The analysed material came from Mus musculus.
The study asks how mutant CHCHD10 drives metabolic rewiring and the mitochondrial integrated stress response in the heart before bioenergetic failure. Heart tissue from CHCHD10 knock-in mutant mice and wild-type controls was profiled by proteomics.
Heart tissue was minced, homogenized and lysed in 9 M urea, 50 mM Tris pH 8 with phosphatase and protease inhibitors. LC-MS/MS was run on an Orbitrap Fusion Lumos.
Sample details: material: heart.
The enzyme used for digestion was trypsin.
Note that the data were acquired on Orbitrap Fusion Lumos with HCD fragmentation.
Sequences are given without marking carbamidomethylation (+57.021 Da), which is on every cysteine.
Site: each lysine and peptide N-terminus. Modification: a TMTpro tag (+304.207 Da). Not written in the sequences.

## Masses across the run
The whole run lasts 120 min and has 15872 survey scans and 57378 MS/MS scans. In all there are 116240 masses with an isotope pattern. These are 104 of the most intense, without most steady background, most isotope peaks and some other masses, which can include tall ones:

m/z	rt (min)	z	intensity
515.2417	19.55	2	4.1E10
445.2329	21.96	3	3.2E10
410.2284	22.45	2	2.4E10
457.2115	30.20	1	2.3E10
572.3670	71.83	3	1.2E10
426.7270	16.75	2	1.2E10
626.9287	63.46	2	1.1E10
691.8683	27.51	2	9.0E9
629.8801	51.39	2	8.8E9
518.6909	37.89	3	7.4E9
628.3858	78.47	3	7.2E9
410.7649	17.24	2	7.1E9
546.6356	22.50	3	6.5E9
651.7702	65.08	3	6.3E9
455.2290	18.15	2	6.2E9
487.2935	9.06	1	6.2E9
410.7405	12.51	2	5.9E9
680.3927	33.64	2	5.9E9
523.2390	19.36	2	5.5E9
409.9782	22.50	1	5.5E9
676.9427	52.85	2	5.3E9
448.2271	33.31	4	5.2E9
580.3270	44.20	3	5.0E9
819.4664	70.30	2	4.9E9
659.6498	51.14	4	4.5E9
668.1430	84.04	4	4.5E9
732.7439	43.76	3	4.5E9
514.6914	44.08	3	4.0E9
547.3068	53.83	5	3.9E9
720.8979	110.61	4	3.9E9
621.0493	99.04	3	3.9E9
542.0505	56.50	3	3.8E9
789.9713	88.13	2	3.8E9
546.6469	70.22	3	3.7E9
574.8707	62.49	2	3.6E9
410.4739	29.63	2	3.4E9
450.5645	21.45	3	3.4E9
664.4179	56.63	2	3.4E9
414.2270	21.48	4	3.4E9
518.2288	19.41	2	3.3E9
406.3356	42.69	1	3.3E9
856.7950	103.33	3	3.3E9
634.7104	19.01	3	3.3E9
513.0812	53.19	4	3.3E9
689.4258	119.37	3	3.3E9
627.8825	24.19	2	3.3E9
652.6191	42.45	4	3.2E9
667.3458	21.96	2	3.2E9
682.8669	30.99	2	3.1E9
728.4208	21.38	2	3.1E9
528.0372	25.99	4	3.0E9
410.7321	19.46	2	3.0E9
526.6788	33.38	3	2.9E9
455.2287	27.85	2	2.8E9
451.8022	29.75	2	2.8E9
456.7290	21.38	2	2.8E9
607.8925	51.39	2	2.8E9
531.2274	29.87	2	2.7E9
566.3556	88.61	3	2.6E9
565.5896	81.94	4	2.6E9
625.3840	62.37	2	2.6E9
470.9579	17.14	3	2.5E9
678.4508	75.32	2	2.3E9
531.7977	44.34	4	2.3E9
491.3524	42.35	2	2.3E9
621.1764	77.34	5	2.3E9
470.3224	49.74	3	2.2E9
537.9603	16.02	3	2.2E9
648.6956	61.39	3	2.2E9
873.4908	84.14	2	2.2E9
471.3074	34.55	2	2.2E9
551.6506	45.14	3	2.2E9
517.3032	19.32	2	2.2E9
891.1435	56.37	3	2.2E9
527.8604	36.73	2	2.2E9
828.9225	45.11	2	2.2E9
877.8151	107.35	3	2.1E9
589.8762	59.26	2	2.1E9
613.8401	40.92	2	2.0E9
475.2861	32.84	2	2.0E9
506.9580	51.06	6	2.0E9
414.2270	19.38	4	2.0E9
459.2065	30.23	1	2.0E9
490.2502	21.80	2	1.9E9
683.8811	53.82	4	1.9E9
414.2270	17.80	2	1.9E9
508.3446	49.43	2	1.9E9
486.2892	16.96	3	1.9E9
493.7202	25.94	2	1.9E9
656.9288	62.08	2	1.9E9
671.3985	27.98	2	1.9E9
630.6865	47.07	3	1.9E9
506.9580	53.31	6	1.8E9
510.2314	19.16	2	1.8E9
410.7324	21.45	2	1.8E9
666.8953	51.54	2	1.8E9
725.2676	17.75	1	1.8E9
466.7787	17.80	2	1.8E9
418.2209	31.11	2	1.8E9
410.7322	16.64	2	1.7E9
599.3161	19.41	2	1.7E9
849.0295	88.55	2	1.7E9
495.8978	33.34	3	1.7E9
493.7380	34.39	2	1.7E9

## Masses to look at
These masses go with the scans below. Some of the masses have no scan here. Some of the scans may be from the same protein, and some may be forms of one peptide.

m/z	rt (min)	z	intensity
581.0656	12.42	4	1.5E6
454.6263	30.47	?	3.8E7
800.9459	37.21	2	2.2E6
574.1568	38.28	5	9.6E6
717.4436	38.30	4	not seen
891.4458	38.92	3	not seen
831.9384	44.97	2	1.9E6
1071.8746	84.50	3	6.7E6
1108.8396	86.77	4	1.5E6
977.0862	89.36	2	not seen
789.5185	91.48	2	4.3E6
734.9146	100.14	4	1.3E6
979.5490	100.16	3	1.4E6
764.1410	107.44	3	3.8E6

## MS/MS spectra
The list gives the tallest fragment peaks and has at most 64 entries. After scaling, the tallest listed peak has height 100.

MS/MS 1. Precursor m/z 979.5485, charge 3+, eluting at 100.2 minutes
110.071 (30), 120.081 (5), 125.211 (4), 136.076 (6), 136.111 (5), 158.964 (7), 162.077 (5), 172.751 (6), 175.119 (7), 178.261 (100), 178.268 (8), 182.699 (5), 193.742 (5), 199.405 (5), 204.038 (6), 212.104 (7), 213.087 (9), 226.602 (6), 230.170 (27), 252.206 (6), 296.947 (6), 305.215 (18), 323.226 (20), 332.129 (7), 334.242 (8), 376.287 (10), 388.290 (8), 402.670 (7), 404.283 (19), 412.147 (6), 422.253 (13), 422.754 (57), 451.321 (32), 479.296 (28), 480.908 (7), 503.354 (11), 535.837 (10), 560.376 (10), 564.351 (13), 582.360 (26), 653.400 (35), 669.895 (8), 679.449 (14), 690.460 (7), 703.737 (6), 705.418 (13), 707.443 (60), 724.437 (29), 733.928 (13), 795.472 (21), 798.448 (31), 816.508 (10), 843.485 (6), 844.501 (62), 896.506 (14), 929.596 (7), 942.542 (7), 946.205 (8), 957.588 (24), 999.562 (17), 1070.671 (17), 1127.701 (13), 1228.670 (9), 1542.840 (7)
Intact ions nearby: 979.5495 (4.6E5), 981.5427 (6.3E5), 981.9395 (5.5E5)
Match: VVGFHLLGPNAGEITQGFAAAMK
Confidence in the match: almost certain
Other contenders: -
Peak assignments:
| m/z | ion |
|---|---|
| 451.321 | y1 |
| 582.360 | y2 |
| 653.400 | y3 |
| 724.437 | y4 |
| 795.472 | y5 |
| 942.542 | y6 |
| 999.562 | y7 |
| 1228.670 | y9 |
| 404.283 | b1 |
| 503.354 | b2 |
| 560.376 | b3 |
| 707.443 | b4 |
| 844.501 | b5 |
| 422.754 | b5(2+) |
| 957.588 | b6 |
| 479.296 | b6(2+) |
| 1070.671 | b7 |
| 535.837 | b7(2+) |
| 1127.701 | b8 |
| 564.351 | b8(2+) |
| 669.895 | b10(2+) |
| 705.418 | b11(2+) |
| 733.928 | b12(2+) |
| 798.448 | b13(2+) |
| 896.506 | b15-H2O(2+) |
| 376.287 | a1 |
| 679.449 | a4 |
| 816.508 | a5 |
| 929.596 | a6 |
| 212.104 | int. PN |
| 110.071 | imm H |
| 120.081 | imm F |
| 305.215 | intact tag |

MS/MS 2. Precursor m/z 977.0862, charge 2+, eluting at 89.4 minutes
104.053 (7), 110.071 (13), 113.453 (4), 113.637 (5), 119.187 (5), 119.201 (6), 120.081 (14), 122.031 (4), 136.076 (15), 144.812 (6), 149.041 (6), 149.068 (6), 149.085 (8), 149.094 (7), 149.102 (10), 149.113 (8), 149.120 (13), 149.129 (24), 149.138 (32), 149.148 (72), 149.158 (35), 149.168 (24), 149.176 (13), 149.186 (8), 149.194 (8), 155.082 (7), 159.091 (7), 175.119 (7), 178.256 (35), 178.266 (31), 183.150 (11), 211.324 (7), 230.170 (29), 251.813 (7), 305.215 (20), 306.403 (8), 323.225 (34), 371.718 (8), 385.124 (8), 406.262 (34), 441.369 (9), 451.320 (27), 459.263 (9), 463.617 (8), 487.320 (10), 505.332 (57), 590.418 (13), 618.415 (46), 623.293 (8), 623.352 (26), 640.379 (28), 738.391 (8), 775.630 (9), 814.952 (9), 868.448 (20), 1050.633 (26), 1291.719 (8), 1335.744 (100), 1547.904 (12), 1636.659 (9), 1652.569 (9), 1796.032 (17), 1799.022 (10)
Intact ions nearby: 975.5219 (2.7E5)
Match: TVIPGMPTVIPPGLTR
Confidence in the match: more likely than not
Other contenders: -
Peak assignments:
| m/z | ion |
|---|---|
| 175.119 | y1 |
| 640.379 | y6 |
| 1050.633 | y10 |
| 1335.744 | y13 |
| 1547.904 | y15 |
| 406.262 | b1 |
| 505.332 | b2 |
| 618.415 | b3 |
| 623.352 | y6-NH3 |
| 487.320 | b2-H2O |
| 590.418 | a3 |
| 104.053 | imm M |
| 305.215 | intact tag |

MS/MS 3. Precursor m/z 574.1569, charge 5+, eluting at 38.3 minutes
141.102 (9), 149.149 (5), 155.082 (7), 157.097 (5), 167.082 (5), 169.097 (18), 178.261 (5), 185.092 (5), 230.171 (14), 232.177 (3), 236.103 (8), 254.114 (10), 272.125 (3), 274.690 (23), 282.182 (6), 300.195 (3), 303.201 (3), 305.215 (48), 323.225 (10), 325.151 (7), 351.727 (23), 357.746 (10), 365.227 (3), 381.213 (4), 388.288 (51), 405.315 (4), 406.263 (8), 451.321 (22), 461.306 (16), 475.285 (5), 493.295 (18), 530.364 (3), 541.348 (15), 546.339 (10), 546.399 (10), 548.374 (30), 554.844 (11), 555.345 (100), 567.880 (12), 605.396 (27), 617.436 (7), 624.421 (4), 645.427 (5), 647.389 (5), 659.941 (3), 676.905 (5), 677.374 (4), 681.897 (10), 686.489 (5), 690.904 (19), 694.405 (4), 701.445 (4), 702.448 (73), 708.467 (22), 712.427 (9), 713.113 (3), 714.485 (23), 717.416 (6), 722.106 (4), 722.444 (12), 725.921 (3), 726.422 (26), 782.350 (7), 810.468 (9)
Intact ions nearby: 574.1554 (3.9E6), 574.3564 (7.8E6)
Match: TSPSKPSSAPALKPGPK
Confidence in the match: almost certain
Other contenders: -
Peak assignments:
| m/z | ion |
|---|---|
| 451.321 | y1 |
| 548.374 | y2 |
| 274.690 | y2(2+) |
| 605.396 | y3 |
| 303.201 | y3(2+) |
| 702.448 | y4 |
| 351.727 | y4(2+) |
| 567.880 | y5(2+) |
| 624.421 | y6(2+) |
| 659.941 | y7(2+) |
| 708.467 | y8(2+) |
| 406.263 | b1 |
| 493.295 | b2 |
| 677.374 | b4 |
| 555.345 | b5(2+) |
| 647.389 | b7(2+) |
| 690.904 | b8(2+) |
| 726.422 | b9(2+) |
| 810.468 | b11(2+) |
| 722.444 | b13(3+) |
| 530.364 | y2-H2O |
| 475.285 | b2-H2O |
| 546.339 | b5-H2O(2+) |
| 681.897 | b8-H2O(2+) |
| 717.416 | b9-H2O(2+) |
| 141.102 | int. AP-CO |
| 155.082 | int. PG |
| 157.097 | int. SP-CO |
| 167.082 | int. SP-H2O |
| 169.097 | int. AP |
| 185.092 | int. SP |
| 254.114 | int. SPS-H2O |
| 272.125 | int. SPS |
| 282.182 | int. PAL |
| 617.436 | int. ALK |
| 714.485 | int. PALK |
| 305.215 | intact tag |

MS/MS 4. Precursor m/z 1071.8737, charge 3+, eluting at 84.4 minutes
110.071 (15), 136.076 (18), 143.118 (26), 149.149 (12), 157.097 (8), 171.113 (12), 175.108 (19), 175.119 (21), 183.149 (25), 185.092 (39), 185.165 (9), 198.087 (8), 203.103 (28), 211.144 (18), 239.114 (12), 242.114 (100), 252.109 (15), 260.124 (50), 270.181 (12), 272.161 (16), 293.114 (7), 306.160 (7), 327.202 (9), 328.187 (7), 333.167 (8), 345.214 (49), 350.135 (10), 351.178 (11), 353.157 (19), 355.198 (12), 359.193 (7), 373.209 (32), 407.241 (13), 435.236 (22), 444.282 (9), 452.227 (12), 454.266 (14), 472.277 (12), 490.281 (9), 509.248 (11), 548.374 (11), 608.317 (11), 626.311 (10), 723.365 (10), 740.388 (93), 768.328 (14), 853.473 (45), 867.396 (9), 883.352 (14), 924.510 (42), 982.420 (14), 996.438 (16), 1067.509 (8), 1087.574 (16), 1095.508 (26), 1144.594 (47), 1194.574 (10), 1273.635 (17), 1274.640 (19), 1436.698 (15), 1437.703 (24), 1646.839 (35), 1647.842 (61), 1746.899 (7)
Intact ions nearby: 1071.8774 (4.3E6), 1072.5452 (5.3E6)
Match: no confident match

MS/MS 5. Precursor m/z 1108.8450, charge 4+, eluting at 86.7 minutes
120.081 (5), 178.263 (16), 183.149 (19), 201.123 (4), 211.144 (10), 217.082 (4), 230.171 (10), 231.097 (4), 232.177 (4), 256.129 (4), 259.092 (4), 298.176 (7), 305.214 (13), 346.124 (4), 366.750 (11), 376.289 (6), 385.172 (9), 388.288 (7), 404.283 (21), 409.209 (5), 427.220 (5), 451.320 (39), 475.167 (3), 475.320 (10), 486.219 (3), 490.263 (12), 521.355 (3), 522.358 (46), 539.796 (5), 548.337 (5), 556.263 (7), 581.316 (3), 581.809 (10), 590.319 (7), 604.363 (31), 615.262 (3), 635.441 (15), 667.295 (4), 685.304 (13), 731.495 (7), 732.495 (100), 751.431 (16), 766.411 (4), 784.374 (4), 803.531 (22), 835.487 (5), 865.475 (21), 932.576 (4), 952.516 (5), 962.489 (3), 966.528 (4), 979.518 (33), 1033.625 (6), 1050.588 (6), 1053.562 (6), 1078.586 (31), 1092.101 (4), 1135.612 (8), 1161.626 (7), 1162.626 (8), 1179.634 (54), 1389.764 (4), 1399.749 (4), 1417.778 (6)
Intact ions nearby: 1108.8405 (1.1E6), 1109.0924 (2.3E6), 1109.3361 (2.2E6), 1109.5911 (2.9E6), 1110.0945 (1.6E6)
Match: VAEFNNVTPLSEEEVTSVKDMSPSAETEAPLAK
Confidence in the match: almost certain
Other contenders: -
Peak assignments:
| m/z | ion |
|---|---|
| 451.320 | y1 |
| 522.358 | y2 |
| 635.441 | y3 |
| 732.495 | y4 |
| 366.750 | y4(2+) |
| 803.531 | y5 |
| 932.576 | y6 |
| 1033.625 | y7 |
| 1417.778 | y11 |
| 1092.101 | y15(2+) |
| 404.283 | b1 |
| 475.320 | b2 |
| 604.363 | b3 |
| 751.431 | b4 |
| 865.475 | b5 |
| 979.518 | b6 |
| 1078.586 | b7 |
| 1179.634 | b8 |
| 1389.764 | b10 |
| 962.489 | b6-NH3 |
| 1161.626 | b8-H2O |
| 376.289 | a1 |
| 1050.588 | a7 |
| 183.149 | int. PL-CO |
| 201.123 | int. VT |
| 211.144 | int. PL |
| 217.082 | int. SE |
| 231.097 | int. ET |
| 256.129 | int. PSA |
| 259.092 | int. EE |
| 298.176 | int. VTP |
| 346.124 | int. SEE |
| 385.172 | int. PSAE |
| 427.220 | int. PLSE |
| 475.167 | int. SEEE |
| 486.219 | int. PSAET |
| 548.337 | int. KD |
| 556.263 | int. PLSEE |
| 615.262 | int. PSAETE |
| 685.304 | int. PLSEEE |
| 766.411 | int. KDMS |
| 120.081 | imm F |
| 305.214 | intact tag |
| 1162.626 | b8-H2O isotope |

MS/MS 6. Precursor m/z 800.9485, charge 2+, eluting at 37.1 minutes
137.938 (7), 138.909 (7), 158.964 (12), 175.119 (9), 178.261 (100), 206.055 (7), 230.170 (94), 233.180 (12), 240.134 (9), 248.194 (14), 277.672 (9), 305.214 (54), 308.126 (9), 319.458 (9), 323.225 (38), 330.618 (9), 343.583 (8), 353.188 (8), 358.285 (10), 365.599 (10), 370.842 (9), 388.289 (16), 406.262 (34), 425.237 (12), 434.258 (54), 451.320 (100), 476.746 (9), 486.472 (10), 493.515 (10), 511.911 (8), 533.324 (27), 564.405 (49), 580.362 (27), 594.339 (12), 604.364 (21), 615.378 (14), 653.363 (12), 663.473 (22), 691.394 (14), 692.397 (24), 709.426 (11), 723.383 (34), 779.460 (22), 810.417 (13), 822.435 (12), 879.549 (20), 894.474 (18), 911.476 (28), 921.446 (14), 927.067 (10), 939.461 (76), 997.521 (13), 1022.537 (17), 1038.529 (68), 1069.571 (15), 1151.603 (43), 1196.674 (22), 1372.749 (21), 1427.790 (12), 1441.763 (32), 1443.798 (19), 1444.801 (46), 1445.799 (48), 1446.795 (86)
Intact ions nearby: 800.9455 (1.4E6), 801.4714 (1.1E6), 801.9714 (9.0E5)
Match: EVASMAQEK
Confidence in the match: almost certain
Other contenders: -
Peak assignments:
| m/z | ion |
|---|---|
| 451.320 | y1 |
| 580.362 | y2 |
| 779.460 | y4 |
| 434.258 | b1 |
| 533.324 | b2 |
| 604.364 | b3 |
| 691.394 | b4 |
| 822.435 | b5 |
| 406.262 | a1 |
| 305.214 | intact tag |
Probable co-eluting peptide: TSTESEVLK (2+), giving y2 564.405, b3 594.339, y3 663.473, b4 723.383, b5 810.417, y5 879.549, b6 939.461, b7 1038.529, y8 1196.674

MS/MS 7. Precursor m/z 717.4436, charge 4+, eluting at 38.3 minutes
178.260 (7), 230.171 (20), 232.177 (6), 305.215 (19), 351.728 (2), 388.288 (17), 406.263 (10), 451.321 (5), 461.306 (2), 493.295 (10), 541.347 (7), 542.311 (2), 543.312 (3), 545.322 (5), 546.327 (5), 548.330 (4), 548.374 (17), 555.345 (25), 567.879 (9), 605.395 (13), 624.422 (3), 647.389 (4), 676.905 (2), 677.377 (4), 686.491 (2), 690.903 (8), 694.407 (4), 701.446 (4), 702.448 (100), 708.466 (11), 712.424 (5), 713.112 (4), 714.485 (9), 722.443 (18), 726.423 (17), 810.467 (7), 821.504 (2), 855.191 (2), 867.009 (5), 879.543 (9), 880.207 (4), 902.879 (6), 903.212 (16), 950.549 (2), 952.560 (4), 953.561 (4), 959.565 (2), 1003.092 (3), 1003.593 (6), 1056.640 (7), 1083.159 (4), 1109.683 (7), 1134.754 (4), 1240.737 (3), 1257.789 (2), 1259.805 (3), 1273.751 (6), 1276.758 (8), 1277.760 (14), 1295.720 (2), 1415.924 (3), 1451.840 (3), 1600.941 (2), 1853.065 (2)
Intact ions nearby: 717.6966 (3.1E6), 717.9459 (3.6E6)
Same neutral mass as scan 3, at another charge and at about the same time. The peaks in common include that scan's y1, y2, y3, y4, y4(2+), y5(2+), y6(2+) and y8(2+).
Match: TSPSKPSSAPALKPGPK
Confidence in the match: almost certain
Other contenders: -
Peak assignments:
| m/z | ion |
|---|---|
| 451.321 | y1 |
| 548.374 | y2 |
| 605.395 | y3 |
| 702.448 | y4 |
| 351.728 | y4(2+) |
| 1134.754 | y5 |
| 567.879 | y5(2+) |
| 624.422 | y6(2+) |
| 1415.924 | y8 |
| 708.466 | y8(2+) |
| 879.543 | y12(2+) |
| 406.263 | b1 |
| 493.295 | b2 |
| 677.377 | b4 |
| 1109.683 | b5 |
| 555.345 | b5(2+) |
| 647.389 | b7(2+) |
| 690.903 | b8(2+) |
| 1451.840 | b9 |
| 726.423 | b9(2+) |
| 810.467 | b11(2+) |
| 867.009 | b12(2+) |
| 1083.159 | b13(2+) |
| 722.443 | b13(3+) |
| 714.485 | int. PALK |
| 305.215 | intact tag |

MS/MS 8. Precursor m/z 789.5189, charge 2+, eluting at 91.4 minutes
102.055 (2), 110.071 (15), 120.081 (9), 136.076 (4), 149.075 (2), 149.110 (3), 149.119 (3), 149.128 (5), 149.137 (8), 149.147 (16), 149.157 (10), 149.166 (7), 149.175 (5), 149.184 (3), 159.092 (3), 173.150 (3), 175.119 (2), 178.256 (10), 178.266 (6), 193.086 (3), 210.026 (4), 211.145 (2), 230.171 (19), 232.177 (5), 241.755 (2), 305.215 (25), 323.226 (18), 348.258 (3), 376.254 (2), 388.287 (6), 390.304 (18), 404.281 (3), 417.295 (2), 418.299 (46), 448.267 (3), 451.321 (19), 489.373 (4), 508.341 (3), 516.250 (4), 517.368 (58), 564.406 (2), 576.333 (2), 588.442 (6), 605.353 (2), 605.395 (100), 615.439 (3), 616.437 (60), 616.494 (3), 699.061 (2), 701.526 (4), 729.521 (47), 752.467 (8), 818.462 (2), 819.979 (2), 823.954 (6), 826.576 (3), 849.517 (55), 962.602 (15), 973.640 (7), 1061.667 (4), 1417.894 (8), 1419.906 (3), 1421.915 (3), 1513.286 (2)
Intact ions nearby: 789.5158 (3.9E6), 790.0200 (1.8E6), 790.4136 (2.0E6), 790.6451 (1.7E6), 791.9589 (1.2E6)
Match: LVVLPFPGK
Confidence in the match: almost certain
Other contenders: -
Peak assignments:
| m/z | ion |
|---|---|
| 451.321 | y1 |
| 508.341 | y2 |
| 605.395 | y3 |
| 752.467 | y4 |
| 849.517 | y5 |
| 962.602 | y6 |
| 1061.667 | y7 |
| 418.299 | b1 |
| 517.368 | b2 |
| 616.437 | b3 |
| 729.521 | b4 |
| 826.576 | b5 |
| 973.640 | b6 |
| 390.304 | a1 |
| 489.373 | a2 |
| 588.442 | a3 |
| 701.526 | a4 |
| 211.145 | int. LP |
| 120.081 | imm F |
| 305.215 | intact tag |

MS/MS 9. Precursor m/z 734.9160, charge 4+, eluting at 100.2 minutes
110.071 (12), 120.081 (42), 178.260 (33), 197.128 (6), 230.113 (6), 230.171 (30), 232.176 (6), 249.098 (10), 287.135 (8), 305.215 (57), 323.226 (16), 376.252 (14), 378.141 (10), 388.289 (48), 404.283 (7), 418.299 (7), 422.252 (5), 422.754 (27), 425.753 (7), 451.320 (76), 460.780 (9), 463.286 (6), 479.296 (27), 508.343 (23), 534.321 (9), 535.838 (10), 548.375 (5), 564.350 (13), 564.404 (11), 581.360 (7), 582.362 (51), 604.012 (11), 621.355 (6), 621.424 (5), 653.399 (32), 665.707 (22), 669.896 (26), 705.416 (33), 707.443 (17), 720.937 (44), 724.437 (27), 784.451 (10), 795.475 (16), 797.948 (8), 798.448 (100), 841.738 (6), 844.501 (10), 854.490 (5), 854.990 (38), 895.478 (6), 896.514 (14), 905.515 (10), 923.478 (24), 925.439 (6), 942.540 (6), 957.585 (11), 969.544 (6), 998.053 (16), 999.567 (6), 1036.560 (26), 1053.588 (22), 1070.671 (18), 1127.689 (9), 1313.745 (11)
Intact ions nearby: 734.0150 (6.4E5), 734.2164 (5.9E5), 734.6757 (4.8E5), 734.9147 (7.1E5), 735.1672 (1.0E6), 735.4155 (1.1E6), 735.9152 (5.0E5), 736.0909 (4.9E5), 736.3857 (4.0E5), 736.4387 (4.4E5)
The same neutral mass as scan 1, at another charge and at about the same time. Shared peaks include that scan's b13(2+), y1, y2, y3, y4, y5, y6 and y7.
Match: VVGFHLLGPNAGEITQGFAAAMK
Confidence in the match: almost certain
Other contenders: -
Peak assignments:
| m/z | ion |
|---|---|
| 451.320 | y1 |
| 582.362 | y2 |
| 653.399 | y3 |
| 724.437 | y4 |
| 795.475 | y5 |
| 942.540 | y6 |
| 999.567 | y7 |
| 404.283 | b1 |
| 707.443 | b4 |
| 844.501 | b5 |
| 422.754 | b5(2+) |
| 957.585 | b6 |
| 479.296 | b6(2+) |
| 1070.671 | b7 |
| 535.838 | b7(2+) |
| 1127.689 | b8 |
| 564.350 | b8(2+) |
| 669.896 | b10(2+) |
| 705.416 | b11(2+) |
| 798.448 | b13(2+) |
| 854.990 | b14(2+) |
| 905.515 | b15(2+) |
| 969.544 | b16(2+) |
| 998.053 | b17(2+) |
| 896.514 | b15-H2O(2+) |
| 230.113 | int. TQ |
| 287.135 | int. TQG |
| 110.071 | imm H |
| 120.081 | imm F |
| 305.215 | intact tag |

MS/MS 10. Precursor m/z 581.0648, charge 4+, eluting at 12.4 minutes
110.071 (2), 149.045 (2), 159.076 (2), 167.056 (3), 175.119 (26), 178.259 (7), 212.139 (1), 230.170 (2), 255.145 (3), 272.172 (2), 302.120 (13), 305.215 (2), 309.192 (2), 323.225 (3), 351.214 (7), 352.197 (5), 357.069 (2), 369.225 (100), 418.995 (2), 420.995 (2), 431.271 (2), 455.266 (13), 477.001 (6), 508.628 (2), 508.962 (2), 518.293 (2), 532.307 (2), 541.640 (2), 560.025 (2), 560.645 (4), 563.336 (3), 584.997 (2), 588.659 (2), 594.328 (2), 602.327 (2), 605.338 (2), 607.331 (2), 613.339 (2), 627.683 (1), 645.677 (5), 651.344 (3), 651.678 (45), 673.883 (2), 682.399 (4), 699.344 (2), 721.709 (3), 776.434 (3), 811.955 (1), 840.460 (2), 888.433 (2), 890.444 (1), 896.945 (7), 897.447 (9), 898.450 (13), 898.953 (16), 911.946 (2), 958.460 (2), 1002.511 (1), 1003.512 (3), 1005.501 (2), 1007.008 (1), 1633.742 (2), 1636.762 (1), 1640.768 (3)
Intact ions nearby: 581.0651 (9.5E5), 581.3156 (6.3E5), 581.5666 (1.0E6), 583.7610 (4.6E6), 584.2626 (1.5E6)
Match: RPKEEDTSAGTGDPPR
Confidence in the match: almost certain
Other contenders: -
Peak assignments:
| m/z | ion |
|---|---|
| 175.119 | y1 |
| 272.172 | y2 |
| 369.225 | y3 |
| 699.344 | y7 |
| 958.460 | y10 |
| 682.399 | b6(2+) |
| 455.266 | b6(3+) |
| 776.434 | b8(2+) |
| 811.955 | b9(2+) |
| 541.640 | b9(3+) |
| 840.460 | b10(2+) |
| 560.645 | b10(3+) |
| 594.328 | b11(3+) |
| 613.339 | b12(3+) |
| 651.678 | b13(3+) |
| 255.145 | y2-NH3 |
| 351.214 | y3-H2O |
| 352.197 | y3-NH3 |
| 673.883 | b6-NH3(2+) |
| 159.076 | int. SA |
| 305.215 | intact tag |

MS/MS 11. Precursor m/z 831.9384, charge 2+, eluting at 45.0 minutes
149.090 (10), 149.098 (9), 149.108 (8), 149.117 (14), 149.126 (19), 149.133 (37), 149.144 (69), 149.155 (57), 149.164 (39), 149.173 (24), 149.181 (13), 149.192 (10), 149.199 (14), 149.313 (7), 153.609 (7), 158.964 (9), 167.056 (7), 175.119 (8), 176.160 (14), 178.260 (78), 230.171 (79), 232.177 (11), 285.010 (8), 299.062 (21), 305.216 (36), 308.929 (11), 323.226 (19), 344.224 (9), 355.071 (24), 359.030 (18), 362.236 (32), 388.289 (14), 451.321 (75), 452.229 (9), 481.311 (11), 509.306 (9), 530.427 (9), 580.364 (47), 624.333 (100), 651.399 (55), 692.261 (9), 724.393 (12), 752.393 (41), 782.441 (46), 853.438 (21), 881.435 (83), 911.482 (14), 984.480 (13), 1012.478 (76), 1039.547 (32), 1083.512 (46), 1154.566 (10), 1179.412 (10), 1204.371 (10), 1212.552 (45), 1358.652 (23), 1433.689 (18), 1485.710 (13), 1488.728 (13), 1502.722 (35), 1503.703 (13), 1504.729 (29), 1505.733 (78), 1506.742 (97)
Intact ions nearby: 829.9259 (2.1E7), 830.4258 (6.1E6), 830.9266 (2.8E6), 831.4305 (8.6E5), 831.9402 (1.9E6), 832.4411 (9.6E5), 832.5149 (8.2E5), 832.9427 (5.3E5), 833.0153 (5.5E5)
Match: GFDQEMAEK
Confidence in the match: almost certain
Other contenders: -
Peak assignments:
| m/z | ion |
|---|---|
| 451.321 | y1 |
| 580.364 | y2 |
| 651.399 | y3 |
| 782.441 | y4 |
| 911.482 | y5 |
| 1039.547 | y6 |
| 1154.566 | y7 |
| 362.236 | b1 |
| 509.306 | b2 |
| 624.333 | b3 |
| 752.393 | b4 |
| 881.435 | b5 |
| 1012.478 | b6 |
| 1083.512 | b7 |
| 1212.552 | b8 |
| 481.311 | a2 |
| 724.393 | a4 |
| 853.438 | a5 |
| 984.480 | a6 |
| 305.216 | intact tag |

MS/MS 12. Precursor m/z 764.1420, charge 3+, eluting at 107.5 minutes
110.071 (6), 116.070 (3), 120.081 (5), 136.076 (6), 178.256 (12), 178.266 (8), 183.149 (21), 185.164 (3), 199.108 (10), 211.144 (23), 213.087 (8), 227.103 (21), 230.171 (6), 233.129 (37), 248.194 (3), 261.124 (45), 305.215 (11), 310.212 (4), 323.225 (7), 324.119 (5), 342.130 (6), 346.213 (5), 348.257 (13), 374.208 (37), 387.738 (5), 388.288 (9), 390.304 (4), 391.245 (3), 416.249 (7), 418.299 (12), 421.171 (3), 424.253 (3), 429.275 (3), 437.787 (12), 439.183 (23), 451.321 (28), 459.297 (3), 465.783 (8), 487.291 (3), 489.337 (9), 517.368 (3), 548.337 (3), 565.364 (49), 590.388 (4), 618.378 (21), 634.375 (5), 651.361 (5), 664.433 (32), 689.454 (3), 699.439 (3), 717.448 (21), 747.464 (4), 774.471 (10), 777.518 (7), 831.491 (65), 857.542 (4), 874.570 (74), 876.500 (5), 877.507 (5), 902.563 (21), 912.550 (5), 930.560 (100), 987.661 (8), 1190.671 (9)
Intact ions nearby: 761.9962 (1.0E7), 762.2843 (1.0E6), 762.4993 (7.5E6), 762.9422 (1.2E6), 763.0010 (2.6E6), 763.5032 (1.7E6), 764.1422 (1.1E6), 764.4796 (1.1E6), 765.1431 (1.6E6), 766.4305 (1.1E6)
Match: IAEVGGVPYLLPLVNK
Confidence in the match: almost certain
Other contenders: -
Peak assignments:
| m/z | ion |
|---|---|
| 451.321 | y1 |
| 565.364 | y2 |
| 664.433 | y3 |
| 777.518 | y4 |
| 874.570 | y5 |
| 437.787 | y5(2+) |
| 987.661 | y6 |
| 418.299 | b1 |
| 489.337 | b2 |
| 618.378 | b3 |
| 717.448 | b4 |
| 774.471 | b5 |
| 831.491 | b6 |
| 930.560 | b7 |
| 1190.671 | b9 |
| 548.337 | y2-NH3 |
| 857.542 | y5-NH3 |
| 429.275 | y5-NH3(2+) |
| 699.439 | b4-H2O |
| 912.550 | b7-H2O |
| 390.304 | a1 |
| 590.388 | a3 |
| 689.454 | a4 |
| 902.563 | a7 |
| 183.149 | int. LP-CO |
| 211.144 | int. LP |
| 233.129 | int. PY-CO |
| 261.124 | int. PY |
| 310.212 | int. PLV |
| 374.208 | int. PYL |
| 424.253 | int. PLVN |
| 487.291 | int. PYLL |
| 136.076 | imm Y |
| 305.215 | intact tag |

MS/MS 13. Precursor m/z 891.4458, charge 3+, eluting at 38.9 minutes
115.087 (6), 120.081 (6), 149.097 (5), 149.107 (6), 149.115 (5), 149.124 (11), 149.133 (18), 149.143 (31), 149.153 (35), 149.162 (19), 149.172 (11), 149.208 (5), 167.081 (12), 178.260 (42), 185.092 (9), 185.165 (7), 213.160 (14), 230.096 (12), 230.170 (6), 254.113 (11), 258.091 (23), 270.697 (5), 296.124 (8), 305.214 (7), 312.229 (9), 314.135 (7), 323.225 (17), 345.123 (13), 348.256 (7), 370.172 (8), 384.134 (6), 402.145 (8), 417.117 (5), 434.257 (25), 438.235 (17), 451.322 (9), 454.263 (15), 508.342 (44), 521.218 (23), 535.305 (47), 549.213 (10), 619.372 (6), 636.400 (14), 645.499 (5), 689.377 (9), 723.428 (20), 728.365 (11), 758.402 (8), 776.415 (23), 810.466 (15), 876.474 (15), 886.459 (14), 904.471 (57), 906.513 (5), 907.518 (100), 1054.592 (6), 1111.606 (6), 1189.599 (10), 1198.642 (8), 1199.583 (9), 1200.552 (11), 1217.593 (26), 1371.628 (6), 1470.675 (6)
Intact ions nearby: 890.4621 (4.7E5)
Match: ETPGSQPSEPCSGFPSSQGK
Confidence in the match: almost certain
Other contenders: -
Peak assignments:
| m/z | ion |
|---|---|
| 451.322 | y1 |
| 508.342 | y2 |
| 636.400 | y3 |
| 723.428 | y4 |
| 810.466 | y5 |
| 907.518 | y6 |
| 454.263 | y6(2+) |
| 1054.592 | y7 |
| 1111.606 | y8 |
| 1198.642 | y9 |
| 728.365 | y11(2+) |
| 434.257 | b1 |
| 535.305 | b2 |
| 689.377 | b4 |
| 776.415 | b5 |
| 904.471 | b6 |
| 1217.593 | b9 |
| 619.372 | y3-NH3 |
| 758.402 | b5-H2O |
| 886.459 | b6-H2O |
| 1199.583 | b9-H2O |
| 876.474 | a6 |
| 1189.599 | a9 |
| 167.081 | int. PS-H2O |
| 185.092 | int. PS |
| 230.096 | int. PC-CO |
| 258.091 | int. PC |
| 296.124 | int. PSE-H2O |
| 314.135 | int. PSE |
| 345.123 | int. PCS |
| 370.172 | int. PGSQ |
| 402.145 | int. PCSG |
| 549.213 | int. PCSGF |
| 120.081 | imm F |
| 305.214 | intact tag |

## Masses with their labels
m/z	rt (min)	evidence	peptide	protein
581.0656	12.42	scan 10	RPKEEDTSAGTGDPPR	Usp5
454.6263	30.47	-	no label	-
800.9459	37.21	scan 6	EVASMAQEK	Bckdhb
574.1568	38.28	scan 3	TSPSKPSSAPALKPGPK	Map4
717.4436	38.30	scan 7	TSPSKPSSAPALKPGPK	Map4
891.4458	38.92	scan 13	ETPGSQPSEPCSGFPSSQGK	a variant or close relative of Map4
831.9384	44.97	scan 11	GFDQEMAEK	Txnrd3
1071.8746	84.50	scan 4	no label	-
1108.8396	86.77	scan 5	VAEFNNVTPLSEEEVTSVKDMSPSAETEAPLAK	Map4
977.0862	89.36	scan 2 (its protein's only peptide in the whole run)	TVIPGMPTVIPPGLTR (uncertain)	Sf1, if the peptide is right (rests on one peptide)
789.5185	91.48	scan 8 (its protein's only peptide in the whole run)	LVVLPFPGK	Fetub (rests on one peptide)
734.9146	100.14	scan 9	VVGFHLLGPNAGEITQGFAAAMK	Txnrd3
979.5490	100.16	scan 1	VVGFHLLGPNAGEITQGFAAAMK	Txnrd3
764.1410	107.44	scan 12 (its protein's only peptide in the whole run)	IAEVGGVPYLLPLVNK	Ester hydrolase C11orf54 homolog (Q91V76) (rests on one peptide)

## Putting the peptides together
- Scans 1, 9 and 11: 2 peptides of Thioredoxin reductase 3 (Txnrd3, Q99MD6). These scans cover residues 380-388 and 588-610 of its 652 residues.
- Scans 3, 5, 7 and 13: 3 peptides of Microtubule-associated protein 4 (Map4, P27546) or of its close relatives.